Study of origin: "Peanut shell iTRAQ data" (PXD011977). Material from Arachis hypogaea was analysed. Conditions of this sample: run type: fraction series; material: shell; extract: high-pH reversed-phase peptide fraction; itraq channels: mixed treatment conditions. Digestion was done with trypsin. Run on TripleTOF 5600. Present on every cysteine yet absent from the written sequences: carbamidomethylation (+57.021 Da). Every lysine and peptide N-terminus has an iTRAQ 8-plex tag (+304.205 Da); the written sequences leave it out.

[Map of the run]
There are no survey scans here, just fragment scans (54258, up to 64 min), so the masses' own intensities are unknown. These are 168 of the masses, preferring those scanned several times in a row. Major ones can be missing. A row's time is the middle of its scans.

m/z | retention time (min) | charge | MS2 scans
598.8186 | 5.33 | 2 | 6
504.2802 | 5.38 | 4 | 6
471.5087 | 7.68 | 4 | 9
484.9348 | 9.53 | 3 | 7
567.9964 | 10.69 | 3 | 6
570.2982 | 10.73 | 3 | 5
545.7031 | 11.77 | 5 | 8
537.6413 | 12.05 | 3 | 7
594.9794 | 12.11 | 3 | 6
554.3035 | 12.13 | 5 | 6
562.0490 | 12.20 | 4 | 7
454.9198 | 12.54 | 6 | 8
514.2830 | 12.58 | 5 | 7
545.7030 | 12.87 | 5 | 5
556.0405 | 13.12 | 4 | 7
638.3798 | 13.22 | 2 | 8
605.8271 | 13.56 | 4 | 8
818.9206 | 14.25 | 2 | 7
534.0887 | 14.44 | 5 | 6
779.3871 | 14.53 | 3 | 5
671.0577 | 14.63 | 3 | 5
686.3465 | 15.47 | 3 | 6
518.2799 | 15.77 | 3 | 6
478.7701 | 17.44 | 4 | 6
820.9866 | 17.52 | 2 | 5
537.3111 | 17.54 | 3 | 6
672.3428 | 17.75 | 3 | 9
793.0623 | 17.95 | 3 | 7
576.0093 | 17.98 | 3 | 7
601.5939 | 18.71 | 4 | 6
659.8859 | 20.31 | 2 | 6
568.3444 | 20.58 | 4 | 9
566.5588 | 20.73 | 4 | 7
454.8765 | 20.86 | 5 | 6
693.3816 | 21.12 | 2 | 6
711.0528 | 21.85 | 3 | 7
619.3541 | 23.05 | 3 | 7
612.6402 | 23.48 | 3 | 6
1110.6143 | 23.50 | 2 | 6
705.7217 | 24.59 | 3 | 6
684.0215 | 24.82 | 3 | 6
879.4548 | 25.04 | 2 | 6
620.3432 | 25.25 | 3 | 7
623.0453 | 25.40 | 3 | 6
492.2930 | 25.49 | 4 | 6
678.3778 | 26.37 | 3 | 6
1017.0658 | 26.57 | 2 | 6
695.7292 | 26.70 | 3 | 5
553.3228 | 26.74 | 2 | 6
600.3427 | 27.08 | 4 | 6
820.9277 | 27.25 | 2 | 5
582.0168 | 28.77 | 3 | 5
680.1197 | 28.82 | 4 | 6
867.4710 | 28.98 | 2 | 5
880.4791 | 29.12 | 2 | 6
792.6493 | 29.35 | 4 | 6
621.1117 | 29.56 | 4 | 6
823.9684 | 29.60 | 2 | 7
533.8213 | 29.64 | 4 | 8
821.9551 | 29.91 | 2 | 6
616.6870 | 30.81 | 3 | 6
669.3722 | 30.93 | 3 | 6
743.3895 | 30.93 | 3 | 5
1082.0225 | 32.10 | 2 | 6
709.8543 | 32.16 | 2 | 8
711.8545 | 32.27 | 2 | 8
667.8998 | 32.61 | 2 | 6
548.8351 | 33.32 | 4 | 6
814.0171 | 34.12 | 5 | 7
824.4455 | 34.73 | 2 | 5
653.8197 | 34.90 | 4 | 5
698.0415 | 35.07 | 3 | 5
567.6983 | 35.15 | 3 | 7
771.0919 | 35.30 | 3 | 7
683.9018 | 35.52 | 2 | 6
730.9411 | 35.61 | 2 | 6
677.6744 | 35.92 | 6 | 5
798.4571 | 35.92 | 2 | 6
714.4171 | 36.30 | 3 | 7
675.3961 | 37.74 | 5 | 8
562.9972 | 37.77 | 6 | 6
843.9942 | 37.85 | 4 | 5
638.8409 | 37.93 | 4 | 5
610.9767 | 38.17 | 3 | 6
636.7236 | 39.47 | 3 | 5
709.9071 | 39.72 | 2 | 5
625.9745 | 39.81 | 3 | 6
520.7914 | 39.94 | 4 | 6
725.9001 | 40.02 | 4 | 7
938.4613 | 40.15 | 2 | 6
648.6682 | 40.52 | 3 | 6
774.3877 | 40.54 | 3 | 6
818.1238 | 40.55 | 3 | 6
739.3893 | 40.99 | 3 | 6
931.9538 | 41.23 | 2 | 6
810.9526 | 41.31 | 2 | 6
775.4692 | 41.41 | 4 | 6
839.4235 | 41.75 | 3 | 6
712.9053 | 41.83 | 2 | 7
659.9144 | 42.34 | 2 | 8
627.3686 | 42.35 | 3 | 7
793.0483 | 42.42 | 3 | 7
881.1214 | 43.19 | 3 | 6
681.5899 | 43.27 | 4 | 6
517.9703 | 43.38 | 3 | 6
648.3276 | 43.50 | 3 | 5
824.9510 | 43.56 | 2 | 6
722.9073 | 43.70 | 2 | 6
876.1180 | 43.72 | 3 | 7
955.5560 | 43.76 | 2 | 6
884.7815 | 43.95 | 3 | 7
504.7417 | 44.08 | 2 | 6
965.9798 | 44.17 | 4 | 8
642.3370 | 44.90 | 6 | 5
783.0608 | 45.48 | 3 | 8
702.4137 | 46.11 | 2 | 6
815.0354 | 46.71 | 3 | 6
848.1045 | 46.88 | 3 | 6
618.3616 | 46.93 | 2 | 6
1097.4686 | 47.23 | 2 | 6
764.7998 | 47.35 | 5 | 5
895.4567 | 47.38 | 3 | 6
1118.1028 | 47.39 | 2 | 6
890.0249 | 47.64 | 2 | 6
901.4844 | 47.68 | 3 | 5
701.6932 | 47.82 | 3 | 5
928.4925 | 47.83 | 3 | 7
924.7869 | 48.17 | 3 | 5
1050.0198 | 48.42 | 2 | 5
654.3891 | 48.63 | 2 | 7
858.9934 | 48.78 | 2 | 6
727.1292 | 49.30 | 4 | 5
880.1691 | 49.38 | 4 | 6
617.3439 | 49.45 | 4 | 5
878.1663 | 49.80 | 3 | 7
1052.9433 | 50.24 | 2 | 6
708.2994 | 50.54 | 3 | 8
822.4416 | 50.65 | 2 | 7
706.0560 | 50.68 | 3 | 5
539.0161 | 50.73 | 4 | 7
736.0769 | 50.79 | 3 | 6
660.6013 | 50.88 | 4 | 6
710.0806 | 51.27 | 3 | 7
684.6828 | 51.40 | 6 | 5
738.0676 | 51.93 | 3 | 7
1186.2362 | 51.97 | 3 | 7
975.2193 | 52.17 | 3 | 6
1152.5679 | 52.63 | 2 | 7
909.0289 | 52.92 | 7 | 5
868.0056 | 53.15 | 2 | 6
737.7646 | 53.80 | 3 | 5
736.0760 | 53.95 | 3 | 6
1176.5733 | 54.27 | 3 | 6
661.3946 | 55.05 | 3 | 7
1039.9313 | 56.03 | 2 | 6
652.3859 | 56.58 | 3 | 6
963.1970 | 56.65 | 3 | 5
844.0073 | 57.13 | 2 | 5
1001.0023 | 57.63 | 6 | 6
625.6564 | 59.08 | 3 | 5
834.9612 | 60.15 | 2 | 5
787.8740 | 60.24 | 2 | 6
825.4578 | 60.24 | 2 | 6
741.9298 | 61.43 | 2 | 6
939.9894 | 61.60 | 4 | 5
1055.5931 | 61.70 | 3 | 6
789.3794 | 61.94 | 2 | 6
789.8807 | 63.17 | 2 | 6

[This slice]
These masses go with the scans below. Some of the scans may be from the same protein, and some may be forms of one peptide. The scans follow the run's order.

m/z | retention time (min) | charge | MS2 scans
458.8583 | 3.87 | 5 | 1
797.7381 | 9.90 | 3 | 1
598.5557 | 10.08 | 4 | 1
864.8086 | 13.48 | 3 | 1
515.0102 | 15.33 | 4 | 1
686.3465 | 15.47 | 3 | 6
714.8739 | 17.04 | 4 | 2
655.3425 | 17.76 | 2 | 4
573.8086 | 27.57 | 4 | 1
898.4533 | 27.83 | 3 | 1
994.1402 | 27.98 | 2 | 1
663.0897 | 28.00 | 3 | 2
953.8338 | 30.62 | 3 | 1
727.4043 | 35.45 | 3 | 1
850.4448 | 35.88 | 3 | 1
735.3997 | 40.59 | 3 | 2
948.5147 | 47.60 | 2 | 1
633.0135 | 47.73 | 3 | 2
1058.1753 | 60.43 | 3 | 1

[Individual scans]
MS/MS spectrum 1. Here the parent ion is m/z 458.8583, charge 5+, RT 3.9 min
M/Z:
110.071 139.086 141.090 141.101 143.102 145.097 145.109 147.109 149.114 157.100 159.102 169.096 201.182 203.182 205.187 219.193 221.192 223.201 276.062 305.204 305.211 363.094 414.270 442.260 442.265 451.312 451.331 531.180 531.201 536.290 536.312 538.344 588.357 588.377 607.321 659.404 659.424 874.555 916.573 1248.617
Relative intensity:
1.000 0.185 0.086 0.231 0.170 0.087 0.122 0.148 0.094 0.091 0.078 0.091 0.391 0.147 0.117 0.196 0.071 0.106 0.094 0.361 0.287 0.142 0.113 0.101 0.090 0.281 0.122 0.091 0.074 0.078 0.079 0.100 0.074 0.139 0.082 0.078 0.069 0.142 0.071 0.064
Best candidate: HKPASCDVQAHK
ID confidence: probable
Also possible: n/a
Protein: peptidylprolyl isomerase (Ahy_A04g019837, A0A445DGQ0)
Peaks accounted for:
110.071 imm H
305.211 cleaved tag
363.094 internal-SCD
414.270 a1
442.265 b1
451.312 y1
531.180 internal-PASCD
588.377 y2
659.404 y3
874.555 b2
1248.617 y8

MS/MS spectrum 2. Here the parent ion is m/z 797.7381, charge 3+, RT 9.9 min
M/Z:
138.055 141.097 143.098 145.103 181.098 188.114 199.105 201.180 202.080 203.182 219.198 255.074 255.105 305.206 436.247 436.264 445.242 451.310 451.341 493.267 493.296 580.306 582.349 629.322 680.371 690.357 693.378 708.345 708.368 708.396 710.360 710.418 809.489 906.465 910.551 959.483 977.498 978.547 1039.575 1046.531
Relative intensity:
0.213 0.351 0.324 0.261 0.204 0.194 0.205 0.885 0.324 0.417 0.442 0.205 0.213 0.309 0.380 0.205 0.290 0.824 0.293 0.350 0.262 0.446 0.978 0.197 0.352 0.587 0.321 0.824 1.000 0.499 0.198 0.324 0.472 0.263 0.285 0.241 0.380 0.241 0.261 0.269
Best candidate: MGSQPTASNSSETVQMK
ID confidence: confident
Also possible: n/a
Protein: Ras-related protein (Ahy_A04g021264, A0A445DJU2)
Peaks accounted for:
181.098 internal-PT-H2O
199.105 internal-PT
202.080 internal-SN
436.247 b1
451.310 y1
493.267 b2
580.306 b3
582.349 y2
680.371 a4
690.357 b4-H2O
693.378 y3-NH3
708.368 b4
710.418 y3
809.489 y4
906.465 b6
910.551 y5
959.483 b7-H2O
977.498 b7
1039.575 y6
1046.531 b8-H2O

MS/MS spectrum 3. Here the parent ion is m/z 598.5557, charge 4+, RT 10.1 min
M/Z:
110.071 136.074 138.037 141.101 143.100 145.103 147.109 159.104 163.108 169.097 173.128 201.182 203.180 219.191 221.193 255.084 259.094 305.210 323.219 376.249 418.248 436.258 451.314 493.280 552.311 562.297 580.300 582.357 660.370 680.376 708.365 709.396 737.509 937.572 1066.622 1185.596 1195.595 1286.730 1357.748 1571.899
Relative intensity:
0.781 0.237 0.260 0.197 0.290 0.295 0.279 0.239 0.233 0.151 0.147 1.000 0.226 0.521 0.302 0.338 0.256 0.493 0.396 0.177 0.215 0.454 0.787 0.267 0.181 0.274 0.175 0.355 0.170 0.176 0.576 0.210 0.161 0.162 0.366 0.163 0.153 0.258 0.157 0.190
Same neutral mass as scan 2, at another charge and at about the same time. Recurring here: that scan's b1, b2, b3, b4, y1 and y2.
Best candidate: MGSQPTASNSSETVQMK
ID confidence: probable
Also possible: n/a
Protein: Ras-related protein (Ahy_A04g021264, A0A445DJU2)
Peaks accounted for:
305.210 cleaved tag
436.258 b1
451.314 y1
493.280 b2
552.311 a3
562.297 b3-H2O
580.300 b3
582.357 y2
708.365 b4

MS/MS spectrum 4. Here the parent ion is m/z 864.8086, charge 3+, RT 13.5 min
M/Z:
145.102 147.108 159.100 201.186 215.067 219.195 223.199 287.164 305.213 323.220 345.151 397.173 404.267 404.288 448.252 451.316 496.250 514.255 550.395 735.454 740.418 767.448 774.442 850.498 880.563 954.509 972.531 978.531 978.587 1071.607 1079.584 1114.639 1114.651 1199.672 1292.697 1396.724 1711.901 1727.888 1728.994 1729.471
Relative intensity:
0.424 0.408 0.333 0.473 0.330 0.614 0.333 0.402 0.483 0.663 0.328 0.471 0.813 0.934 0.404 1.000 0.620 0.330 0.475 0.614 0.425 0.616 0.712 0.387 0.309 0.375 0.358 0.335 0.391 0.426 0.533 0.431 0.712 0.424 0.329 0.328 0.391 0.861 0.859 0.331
Best candidate: VPDSAPTVQTGGVTQDGQVK
ID confidence: confident
Also possible: n/a
Protein: Peroxisomal membrane protein PEX14 (Ahy_A01g001958, A0A445EPS2)
Peaks accounted for:
305.213 cleaved tag
404.288 b1
451.316 y1
550.395 y2
735.454 y4
774.442 b5
850.498 y5
954.509 b7-H2O
972.531 b7
1071.607 b8
1079.584 y7
1199.672 b9
1292.697 y10
1396.724 b12-H2O

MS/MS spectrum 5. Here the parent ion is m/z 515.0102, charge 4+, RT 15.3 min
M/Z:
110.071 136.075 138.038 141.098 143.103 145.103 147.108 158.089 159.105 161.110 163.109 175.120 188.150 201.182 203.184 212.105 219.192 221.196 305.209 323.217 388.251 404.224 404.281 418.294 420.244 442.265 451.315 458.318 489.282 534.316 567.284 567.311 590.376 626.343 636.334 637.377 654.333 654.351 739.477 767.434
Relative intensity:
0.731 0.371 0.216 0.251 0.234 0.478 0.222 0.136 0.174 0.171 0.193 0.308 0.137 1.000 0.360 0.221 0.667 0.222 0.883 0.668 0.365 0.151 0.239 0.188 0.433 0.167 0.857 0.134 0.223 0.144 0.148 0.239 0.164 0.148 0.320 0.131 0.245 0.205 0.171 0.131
Best candidate: TQPNIEDM(ox)GALYSAAR
ID confidence: probable
Also possible: n/a
Protein: Tyrosinase copper-binding domain-containing protein (Ahy_A03g010959, A0A445DP80)
Peaks accounted for:
136.075 imm Y
175.120 y1
404.224 y4
534.316 b2
567.284 y5

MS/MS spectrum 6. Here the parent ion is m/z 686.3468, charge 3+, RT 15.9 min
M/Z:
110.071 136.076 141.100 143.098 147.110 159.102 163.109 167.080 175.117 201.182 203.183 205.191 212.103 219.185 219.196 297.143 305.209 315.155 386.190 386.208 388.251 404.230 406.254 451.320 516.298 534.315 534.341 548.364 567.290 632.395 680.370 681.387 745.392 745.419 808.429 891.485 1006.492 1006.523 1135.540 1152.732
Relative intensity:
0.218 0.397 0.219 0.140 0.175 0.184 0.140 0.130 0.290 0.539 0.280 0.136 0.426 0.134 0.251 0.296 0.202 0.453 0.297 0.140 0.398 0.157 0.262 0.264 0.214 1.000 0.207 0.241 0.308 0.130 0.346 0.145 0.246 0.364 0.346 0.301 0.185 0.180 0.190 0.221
The same neutral mass as scan 5, at another charge. Recurring here: that scan's b2, y1, y4 and y5.
Best candidate: TQPNIEDM(ox)GALYSAAR
ID confidence: confident
Also possible: n/a
Protein: Tyrosinase copper-binding domain-containing protein (Ahy_A03g010959, A0A445DP80)
Peaks accounted for:
136.076 imm Y
159.102 y3 2+
175.117 y1
386.208 y4-H2O
404.230 y4
406.254 b1
534.315 b2
567.290 y5
680.370 y6
745.419 b4
808.429 y8
1006.492 y10-CH4SO
1135.540 y11-CH4SO

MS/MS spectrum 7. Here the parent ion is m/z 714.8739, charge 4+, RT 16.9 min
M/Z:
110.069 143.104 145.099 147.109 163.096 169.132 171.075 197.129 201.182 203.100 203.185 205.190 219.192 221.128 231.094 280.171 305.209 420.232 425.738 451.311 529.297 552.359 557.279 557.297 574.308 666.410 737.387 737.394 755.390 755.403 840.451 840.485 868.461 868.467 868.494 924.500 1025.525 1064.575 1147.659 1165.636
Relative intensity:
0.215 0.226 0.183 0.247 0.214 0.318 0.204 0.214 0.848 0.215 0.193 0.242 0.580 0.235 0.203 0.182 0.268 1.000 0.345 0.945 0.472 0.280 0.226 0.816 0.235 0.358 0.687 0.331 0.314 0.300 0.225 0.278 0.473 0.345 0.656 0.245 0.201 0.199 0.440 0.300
Best candidate: DHPTIPVTFTSTTETEENTK
ID confidence: confident
Also possible: n/a
Protein: 3-cyanoalanine hydratase (Ahy_B03g066445, A0A445A437)
Peaks accounted for:
110.069 imm H
169.132 internal-PV-CO
197.129 internal-PV
203.100 internal-TT
231.094 internal-TE
305.209 cleaved tag
420.232 b1
425.738 b5-H2O 2+
451.311 y1
529.297 a2
552.359 y2
557.297 b2
666.410 y3
737.387 b4-H2O
755.403 b4
840.485 a5
868.494 b5
924.500 y5
1025.525 y6
1064.575 b7
1147.659 b8-H2O
1165.636 b8

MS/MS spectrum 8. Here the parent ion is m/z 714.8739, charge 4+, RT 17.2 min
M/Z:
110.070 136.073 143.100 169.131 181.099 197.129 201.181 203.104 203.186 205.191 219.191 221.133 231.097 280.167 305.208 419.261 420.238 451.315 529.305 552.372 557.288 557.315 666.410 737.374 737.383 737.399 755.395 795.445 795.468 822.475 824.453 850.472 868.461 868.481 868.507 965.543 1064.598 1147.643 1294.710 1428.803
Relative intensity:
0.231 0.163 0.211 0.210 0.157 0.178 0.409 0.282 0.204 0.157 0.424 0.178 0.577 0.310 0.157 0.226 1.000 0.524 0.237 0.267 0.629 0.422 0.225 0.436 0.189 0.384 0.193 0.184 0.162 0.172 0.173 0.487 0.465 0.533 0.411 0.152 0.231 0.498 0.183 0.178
The same precursor as scan 7 and at about the same time. The peaks in common include scan 7's b1, b2, b4, b5, b7, y1, y2 and y3.
Best candidate: DHPTIPVTFTSTTETEENTK
ID confidence: confident
Also possible: n/a
Protein: 3-cyanoalanine hydratase (Ahy_B03g066445, A0A445A437)
Peaks accounted for:
110.070 imm H
169.131 internal-PV-CO
197.129 internal-PV
203.104 internal-TT
231.097 internal-TE
420.238 b1
451.315 y1
529.305 a2
552.372 y2
557.288 b2
666.410 y3
737.383 b4-H2O
755.395 b4
795.445 y4
850.472 b5-H2O
868.481 b5
965.543 b6
1064.598 b7
1147.643 b8-H2O
1294.710 b9-H2O

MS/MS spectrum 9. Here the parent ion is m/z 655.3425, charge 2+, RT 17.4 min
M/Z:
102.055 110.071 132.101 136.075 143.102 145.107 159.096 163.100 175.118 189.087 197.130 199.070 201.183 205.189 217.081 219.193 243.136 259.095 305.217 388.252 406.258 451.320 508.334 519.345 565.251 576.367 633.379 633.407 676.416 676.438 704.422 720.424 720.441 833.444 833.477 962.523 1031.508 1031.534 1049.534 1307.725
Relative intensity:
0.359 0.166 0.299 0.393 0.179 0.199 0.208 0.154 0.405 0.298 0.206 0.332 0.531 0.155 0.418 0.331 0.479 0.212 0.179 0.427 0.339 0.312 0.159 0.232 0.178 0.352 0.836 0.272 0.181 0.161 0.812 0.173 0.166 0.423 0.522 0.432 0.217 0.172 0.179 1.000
Best candidate: TLGGAEESEL
ID confidence: confident
Also possible: n/a
Protein: peptidylprolyl isomerase (Ahy_A04g019837, A0A445DGQ0)
Peaks accounted for:
102.055 imm E
132.101 y1
243.136 y2-H2O
406.258 b1
519.345 b2
576.367 b3
633.379 b4
704.422 b5
833.477 b6
962.523 b7
1031.534 b8-H2O
1049.534 b8

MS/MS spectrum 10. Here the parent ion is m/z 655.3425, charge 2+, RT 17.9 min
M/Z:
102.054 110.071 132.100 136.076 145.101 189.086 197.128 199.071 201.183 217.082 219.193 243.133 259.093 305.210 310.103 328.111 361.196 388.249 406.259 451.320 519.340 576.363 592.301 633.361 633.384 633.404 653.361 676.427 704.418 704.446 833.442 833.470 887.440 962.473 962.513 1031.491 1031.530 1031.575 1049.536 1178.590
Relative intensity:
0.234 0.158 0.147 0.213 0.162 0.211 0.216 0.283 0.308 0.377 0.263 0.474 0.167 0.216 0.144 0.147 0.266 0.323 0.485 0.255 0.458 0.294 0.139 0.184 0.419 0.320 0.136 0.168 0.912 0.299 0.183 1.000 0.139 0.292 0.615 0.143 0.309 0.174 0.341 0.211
Same precursor as scan 9. The peaks in common include scan 9's b2, b3, b4, b5, b6, b7, b8 and y1.
Best candidate: TLGGAEESEL
ID confidence: confident
Also possible: n/a
Protein: peptidylprolyl isomerase (Ahy_A04g019837, A0A445DGQ0)
Peaks accounted for:
102.054 imm E
132.100 y1
189.086 internal-ES-CO
199.071 internal-ES-H2O
217.082 internal-ES
243.133 y2-H2O
259.093 internal-EE
305.210 cleaved tag
406.259 b1
519.340 b2
576.363 b3
633.384 b4
676.427 a5
704.418 b5
833.470 b6
962.513 b7
1031.530 b8-H2O
1049.536 b8
1178.590 b9

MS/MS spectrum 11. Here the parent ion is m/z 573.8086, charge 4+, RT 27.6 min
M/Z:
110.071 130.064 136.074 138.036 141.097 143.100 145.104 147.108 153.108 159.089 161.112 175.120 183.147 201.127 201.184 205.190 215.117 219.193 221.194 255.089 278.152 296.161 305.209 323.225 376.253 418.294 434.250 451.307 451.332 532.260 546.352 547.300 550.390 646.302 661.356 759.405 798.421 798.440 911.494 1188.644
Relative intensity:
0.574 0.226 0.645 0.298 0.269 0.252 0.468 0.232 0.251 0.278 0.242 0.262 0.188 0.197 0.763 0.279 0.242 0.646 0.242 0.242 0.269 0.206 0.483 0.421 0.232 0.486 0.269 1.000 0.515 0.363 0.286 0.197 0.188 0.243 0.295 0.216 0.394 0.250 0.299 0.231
Best candidate: NQNHLPPTLVDLNWNGR
ID confidence: probable
Also possible: n/a
Protein: Tyrosinase copper-binding domain-containing protein (Ahy_A03g010959, A0A445DP80)
Peaks accounted for:
110.071 imm H
159.089 imm W
175.120 y1
215.117 y2-NH3
296.161 internal-PPT
305.209 cleaved tag
532.260 y4
646.302 y5
661.356 b3
798.421 b4
911.494 b5
1188.644 b8-H2O

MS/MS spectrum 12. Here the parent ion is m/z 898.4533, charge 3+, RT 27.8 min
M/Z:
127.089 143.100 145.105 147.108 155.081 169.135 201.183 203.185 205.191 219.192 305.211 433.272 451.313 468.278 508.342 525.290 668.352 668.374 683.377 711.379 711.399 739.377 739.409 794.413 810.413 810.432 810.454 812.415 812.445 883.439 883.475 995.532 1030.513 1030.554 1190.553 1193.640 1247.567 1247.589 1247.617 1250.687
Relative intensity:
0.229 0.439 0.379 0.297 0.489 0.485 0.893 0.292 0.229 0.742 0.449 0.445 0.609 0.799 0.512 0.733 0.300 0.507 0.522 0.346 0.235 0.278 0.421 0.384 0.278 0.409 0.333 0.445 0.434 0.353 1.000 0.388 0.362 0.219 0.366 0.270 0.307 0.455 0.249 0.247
Best candidate: YGWTAFCGPVGPTGQAACGK
ID confidence: confident
Also possible: n/a
Protein: Barwin domain-containing protein (Ahy_B06g081224, A0A444YKJ5)
Peaks accounted for:
127.089 internal-GP-CO
155.081 internal-GP
451.313 y1
468.278 b1
508.342 y2
525.290 b2
668.374 y3
683.377 a3
711.379 b3
739.409 y4
794.413 b4-H2O
810.454 y5
812.415 b4
883.475 b5
995.532 y7
1030.513 b6
1190.553 b7
1193.640 y9
1247.589 b8

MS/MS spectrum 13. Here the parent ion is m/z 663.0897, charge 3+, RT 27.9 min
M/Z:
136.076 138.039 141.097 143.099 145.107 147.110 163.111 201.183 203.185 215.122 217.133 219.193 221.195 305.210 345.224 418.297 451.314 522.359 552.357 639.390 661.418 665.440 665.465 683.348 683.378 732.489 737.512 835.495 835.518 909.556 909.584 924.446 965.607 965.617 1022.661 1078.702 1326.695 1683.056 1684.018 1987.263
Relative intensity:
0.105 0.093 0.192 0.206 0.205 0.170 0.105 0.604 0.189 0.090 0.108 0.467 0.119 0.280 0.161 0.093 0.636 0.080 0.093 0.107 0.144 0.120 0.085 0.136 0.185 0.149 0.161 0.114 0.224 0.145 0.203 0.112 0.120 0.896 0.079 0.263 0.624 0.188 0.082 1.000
Best candidate: KLDLPFTLK
ID confidence: probable
Also possible: n/a
Protein: Tyrosinase copper-binding domain-containing protein (Ahy_A03g010959, A0A445DP80)
Peaks accounted for:
305.210 cleaved tag
451.314 y1
665.440 y3
737.512 b1
909.584 y5
965.617 b3
1022.661 y6
1078.702 b4
1987.263 precursor

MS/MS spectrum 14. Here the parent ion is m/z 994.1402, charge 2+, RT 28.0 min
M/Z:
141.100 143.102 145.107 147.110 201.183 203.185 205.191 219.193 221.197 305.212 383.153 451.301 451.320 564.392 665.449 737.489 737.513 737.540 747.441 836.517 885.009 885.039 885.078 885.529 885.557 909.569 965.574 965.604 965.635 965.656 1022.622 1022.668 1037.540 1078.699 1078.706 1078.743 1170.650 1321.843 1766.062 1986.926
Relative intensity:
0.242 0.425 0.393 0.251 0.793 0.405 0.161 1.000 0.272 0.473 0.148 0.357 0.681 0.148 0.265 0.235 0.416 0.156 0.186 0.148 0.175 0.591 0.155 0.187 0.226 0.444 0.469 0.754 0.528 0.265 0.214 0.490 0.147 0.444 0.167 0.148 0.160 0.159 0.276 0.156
Same neutral mass as scan 13, in a different charge state and at about the same time. Recurring here: that scan's b1, b3, b4, y1, y3, y5 and y6.
Best candidate: KLDLPFTLK
ID confidence: confident
Also possible: n/a
Protein: Tyrosinase copper-binding domain-containing protein (Ahy_A03g010959, A0A445DP80)
Peaks accounted for:
305.212 cleaved tag
451.320 y1
564.392 y2
665.449 y3
737.513 b1
909.569 y5
965.635 b3
1022.668 y6
1078.706 b4

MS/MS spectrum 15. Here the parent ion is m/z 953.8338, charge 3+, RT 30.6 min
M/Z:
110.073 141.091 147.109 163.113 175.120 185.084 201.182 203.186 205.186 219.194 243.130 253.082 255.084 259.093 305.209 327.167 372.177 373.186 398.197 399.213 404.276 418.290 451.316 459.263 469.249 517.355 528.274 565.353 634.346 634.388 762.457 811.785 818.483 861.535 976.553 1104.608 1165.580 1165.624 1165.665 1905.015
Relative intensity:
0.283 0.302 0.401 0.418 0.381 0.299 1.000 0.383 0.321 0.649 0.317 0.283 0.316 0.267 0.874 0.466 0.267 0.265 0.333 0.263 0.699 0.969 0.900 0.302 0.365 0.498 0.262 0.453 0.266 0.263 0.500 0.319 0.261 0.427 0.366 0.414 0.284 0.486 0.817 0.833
Best candidate: IVSGTVDQSDGAFLDEN(deam)QLNK
ID confidence: likely
Also possible: IVSGTVDQSDGAFLDENQ(deam)LNK - unlikely
Protein: Ferredoxin (Ahy_A03g017018, A0A445E4Z6), if the peptide is right
Fragments explained for the leading candidate:
305.209 cleaved tag
418.290 b1
451.316 y1
517.355 b2
565.353 y2
762.457 b5
861.535 b6
976.553 b7
1104.608 b8
1165.580 y7

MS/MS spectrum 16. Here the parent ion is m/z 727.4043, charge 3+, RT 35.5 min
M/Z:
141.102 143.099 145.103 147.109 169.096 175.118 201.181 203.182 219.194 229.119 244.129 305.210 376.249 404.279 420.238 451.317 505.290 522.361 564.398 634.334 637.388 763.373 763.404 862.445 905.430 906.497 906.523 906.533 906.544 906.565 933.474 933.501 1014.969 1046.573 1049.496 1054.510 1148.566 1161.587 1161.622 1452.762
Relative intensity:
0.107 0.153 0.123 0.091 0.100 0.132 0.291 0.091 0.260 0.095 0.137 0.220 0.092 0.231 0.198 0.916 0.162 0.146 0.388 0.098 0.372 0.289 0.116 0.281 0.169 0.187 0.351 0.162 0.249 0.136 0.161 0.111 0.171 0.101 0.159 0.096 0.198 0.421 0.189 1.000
Best candidate: AEEEVALDIPATWK
ID confidence: confident
Also possible: n/a
Protein: NADP-dependent oxidoreductase domain-containing protein (Ahy_A04g019604, A0A445DG89)
Peaks accounted for:
305.210 cleaved tag
376.249 b1
451.317 y1
505.290 b2
634.334 b3
637.388 y2
763.373 b4
862.445 b5
906.533 y5
933.474 b6
1046.573 b7
1161.587 b8

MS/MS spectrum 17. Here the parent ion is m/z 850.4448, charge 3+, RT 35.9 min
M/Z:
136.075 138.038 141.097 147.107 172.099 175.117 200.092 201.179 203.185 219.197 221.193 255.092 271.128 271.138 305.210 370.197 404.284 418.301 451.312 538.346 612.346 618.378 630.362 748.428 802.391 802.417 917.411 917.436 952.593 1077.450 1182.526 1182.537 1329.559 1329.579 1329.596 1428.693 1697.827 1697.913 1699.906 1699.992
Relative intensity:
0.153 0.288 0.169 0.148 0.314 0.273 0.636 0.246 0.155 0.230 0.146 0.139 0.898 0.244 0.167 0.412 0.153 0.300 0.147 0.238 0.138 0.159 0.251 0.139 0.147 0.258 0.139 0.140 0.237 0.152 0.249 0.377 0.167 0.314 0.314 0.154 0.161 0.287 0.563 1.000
Best candidate: no reliable match

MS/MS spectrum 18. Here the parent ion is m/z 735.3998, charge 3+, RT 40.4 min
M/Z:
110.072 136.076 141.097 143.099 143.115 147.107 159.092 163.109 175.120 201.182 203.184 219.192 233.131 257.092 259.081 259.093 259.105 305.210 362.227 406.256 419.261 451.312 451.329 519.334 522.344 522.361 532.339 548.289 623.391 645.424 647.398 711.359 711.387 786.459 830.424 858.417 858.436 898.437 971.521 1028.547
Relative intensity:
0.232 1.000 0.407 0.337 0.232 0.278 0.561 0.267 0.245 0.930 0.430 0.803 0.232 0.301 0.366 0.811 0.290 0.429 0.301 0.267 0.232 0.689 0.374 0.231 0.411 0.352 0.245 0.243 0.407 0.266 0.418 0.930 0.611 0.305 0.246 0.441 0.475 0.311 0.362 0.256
Best candidate: GSFDFIGLNYYTAK
ID confidence: confident
Also possible: n/a
Protein: Beta-glucosidase (Ahy_A05g023637, A0A445D443)
Peaks accounted for:
136.076 imm Y
451.312 y1
522.361 y2
623.391 y3
711.359 b4
786.459 y4
858.436 b5
971.521 b6
1028.547 b7

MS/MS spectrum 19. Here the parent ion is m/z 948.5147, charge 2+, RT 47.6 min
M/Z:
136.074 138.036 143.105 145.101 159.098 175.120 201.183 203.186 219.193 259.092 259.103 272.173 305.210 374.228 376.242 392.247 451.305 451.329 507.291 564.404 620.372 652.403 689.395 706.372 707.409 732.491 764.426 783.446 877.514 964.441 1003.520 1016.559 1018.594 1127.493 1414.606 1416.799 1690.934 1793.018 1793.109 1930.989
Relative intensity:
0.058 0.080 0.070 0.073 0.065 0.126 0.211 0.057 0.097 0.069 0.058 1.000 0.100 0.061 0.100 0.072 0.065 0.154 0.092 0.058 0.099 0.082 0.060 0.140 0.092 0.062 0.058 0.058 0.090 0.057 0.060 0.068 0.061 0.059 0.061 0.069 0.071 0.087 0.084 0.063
Best candidate: AMISGLVFSEIGDPR
ID confidence: confident
Also possible: n/a
Protein: Protein kinase domain-containing protein (Ahy_A04g017503, A0A445DB75)
Peaks accounted for:
175.120 y1
272.173 y2
376.242 b1
507.291 b2
620.372 b3
689.395 b4-H2O
707.409 b4
764.426 b5
877.514 b6

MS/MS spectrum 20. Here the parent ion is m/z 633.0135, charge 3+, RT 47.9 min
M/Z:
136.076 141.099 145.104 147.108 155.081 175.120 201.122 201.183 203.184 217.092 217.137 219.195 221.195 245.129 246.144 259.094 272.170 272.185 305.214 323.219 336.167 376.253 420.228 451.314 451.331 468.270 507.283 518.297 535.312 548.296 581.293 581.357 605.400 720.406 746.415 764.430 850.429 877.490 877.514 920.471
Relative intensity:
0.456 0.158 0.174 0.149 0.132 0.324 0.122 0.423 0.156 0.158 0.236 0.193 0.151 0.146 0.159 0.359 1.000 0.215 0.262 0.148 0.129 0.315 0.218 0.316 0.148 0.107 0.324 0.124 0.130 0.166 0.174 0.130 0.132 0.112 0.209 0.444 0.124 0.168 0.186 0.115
Best candidate: AMISGLVFSEIGDPR as its M+1 isotope
ID confidence: likely
Also possible: n/a
Protein: Protein kinase domain-containing protein (Ahy_A04g017503, A0A445DB75), if the peptide is right
Peaks accounted for:
175.120 y1
272.170 y2
305.214 cleaved tag
376.253 b1
507.283 b2
746.415 b5-H2O
764.430 b5
877.514 b6

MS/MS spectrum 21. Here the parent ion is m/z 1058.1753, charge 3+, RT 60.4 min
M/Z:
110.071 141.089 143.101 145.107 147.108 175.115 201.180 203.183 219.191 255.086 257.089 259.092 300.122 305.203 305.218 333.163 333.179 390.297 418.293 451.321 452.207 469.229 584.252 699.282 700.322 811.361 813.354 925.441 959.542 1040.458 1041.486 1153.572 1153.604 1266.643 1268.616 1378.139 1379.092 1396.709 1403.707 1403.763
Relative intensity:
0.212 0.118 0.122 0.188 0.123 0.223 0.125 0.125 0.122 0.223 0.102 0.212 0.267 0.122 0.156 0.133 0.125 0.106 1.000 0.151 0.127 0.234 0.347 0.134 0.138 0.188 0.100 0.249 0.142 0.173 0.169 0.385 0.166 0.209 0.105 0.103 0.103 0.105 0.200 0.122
Best candidate: IPSDLEGM(ox)EMSMQHLLDLIDDMYR
ID confidence: unlikely
Also possible: IPSDLEGMEM(ox)SMQHLLDLIDDMYR - unlikely; IPSDLEGMEMSM(ox)QHLLDLIDDMYR - unlikely
Protein: Eukaryotic translation initiation factor 3 subunit F (Ahy_A10g049714, A0A444X2Q0)
Fragments explained for the leading candidate:
110.071 imm H
300.122 internal-PSD
390.297 a1
418.293 b1
452.207 y3-NH3
469.229 y3
584.252 y4
699.282 y5
925.441 y7
959.542 b6
1040.458 y8
1153.572 y9
1266.643 y10
1378.139 y23 2+
1403.707 y11

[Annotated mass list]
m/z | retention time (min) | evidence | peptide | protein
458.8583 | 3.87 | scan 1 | HKPASCDVQAHK | peptidylprolyl isomerase (A0A445DGQ0)
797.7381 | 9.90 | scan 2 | MGSQPTASNSSETVQMK | Ras-related protein (A0A445DJU2)
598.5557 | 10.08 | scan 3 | MGSQPTASNSSETVQMK | Ras-related protein (A0A445DJU2)
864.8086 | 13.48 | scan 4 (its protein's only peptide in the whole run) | VPDSAPTVQTGGVTQDGQVK | Peroxisomal membrane protein PEX14 (A0A445EPS2) (rests on one peptide)
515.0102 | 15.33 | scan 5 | TQPNIEDM(ox)GALYSAAR | Tyrosinase copper-binding domain-containing protein (A0A445DP80)
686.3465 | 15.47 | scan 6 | TQPNIEDM(ox)GALYSAAR | Tyrosinase copper-binding domain-containing protein (A0A445DP80)
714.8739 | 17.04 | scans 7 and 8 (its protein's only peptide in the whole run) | DHPTIPVTFTSTTETEENTK | 3-cyanoalanine hydratase (A0A445A437) (rests on one peptide)
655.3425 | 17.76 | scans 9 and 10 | TLGGAEESEL | peptidylprolyl isomerase (A0A445DGQ0)
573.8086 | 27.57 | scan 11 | NQNHLPPTLVDLNWNGR | Tyrosinase copper-binding domain-containing protein (A0A445DP80)
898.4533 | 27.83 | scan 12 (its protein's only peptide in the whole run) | YGWTAFCGPVGPTGQAACGK | Barwin domain-containing protein (A0A444YKJ5) (rests on one peptide)
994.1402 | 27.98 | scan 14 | KLDLPFTLK | Tyrosinase copper-binding domain-containing protein (A0A445DP80)
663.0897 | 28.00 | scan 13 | KLDLPFTLK | Tyrosinase copper-binding domain-containing protein (A0A445DP80)
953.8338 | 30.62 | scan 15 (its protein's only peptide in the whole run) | IVSGTVDQSDGAFLDEN(deam)QLNK (uncertain) | Ferredoxin (A0A445E4Z6), if the peptide is right (rests on one peptide)
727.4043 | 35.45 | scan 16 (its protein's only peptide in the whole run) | AEEEVALDIPATWK | NADP-dependent oxidoreductase domain-containing protein (A0A445DG89) (rests on one peptide)
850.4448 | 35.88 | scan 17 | no label | -
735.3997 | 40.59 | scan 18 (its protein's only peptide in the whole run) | GSFDFIGLNYYTAK | Beta-glucosidase (A0A445D443) (rests on one peptide)
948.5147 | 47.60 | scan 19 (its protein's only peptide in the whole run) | AMISGLVFSEIGDPR | Protein kinase domain-containing protein (A0A445DB75) (rests on one peptide)
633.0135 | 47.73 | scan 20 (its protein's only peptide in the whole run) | AMISGLVFSEIGDPR as its M+1 isotope (uncertain) | Protein kinase domain-containing protein (A0A445DB75), if the peptide is right (rests on one peptide)
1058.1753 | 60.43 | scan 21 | IPSDLEGM(ox)EMSMQHLLDLIDDMYR (site uncertain) | Eukaryotic translation initiation factor 3 subunit F (A0A444X2Q0)

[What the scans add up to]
- Scans 1, 9 and 10: 2 peptides of peptidylprolyl isomerase (Ahy_A04g019837, A0A445DGQ0). These scans cover residues 35-46 and 138-147 of its 147 residues.
- Scans 5, 6, 11, 13 and 14: 3 peptides of Tyrosinase copper-binding domain-containing protein (Ahy_A03g010959, A0A445DP80). These scans cover residues 247-263, 331-346 and 437-445 of its 573 residues.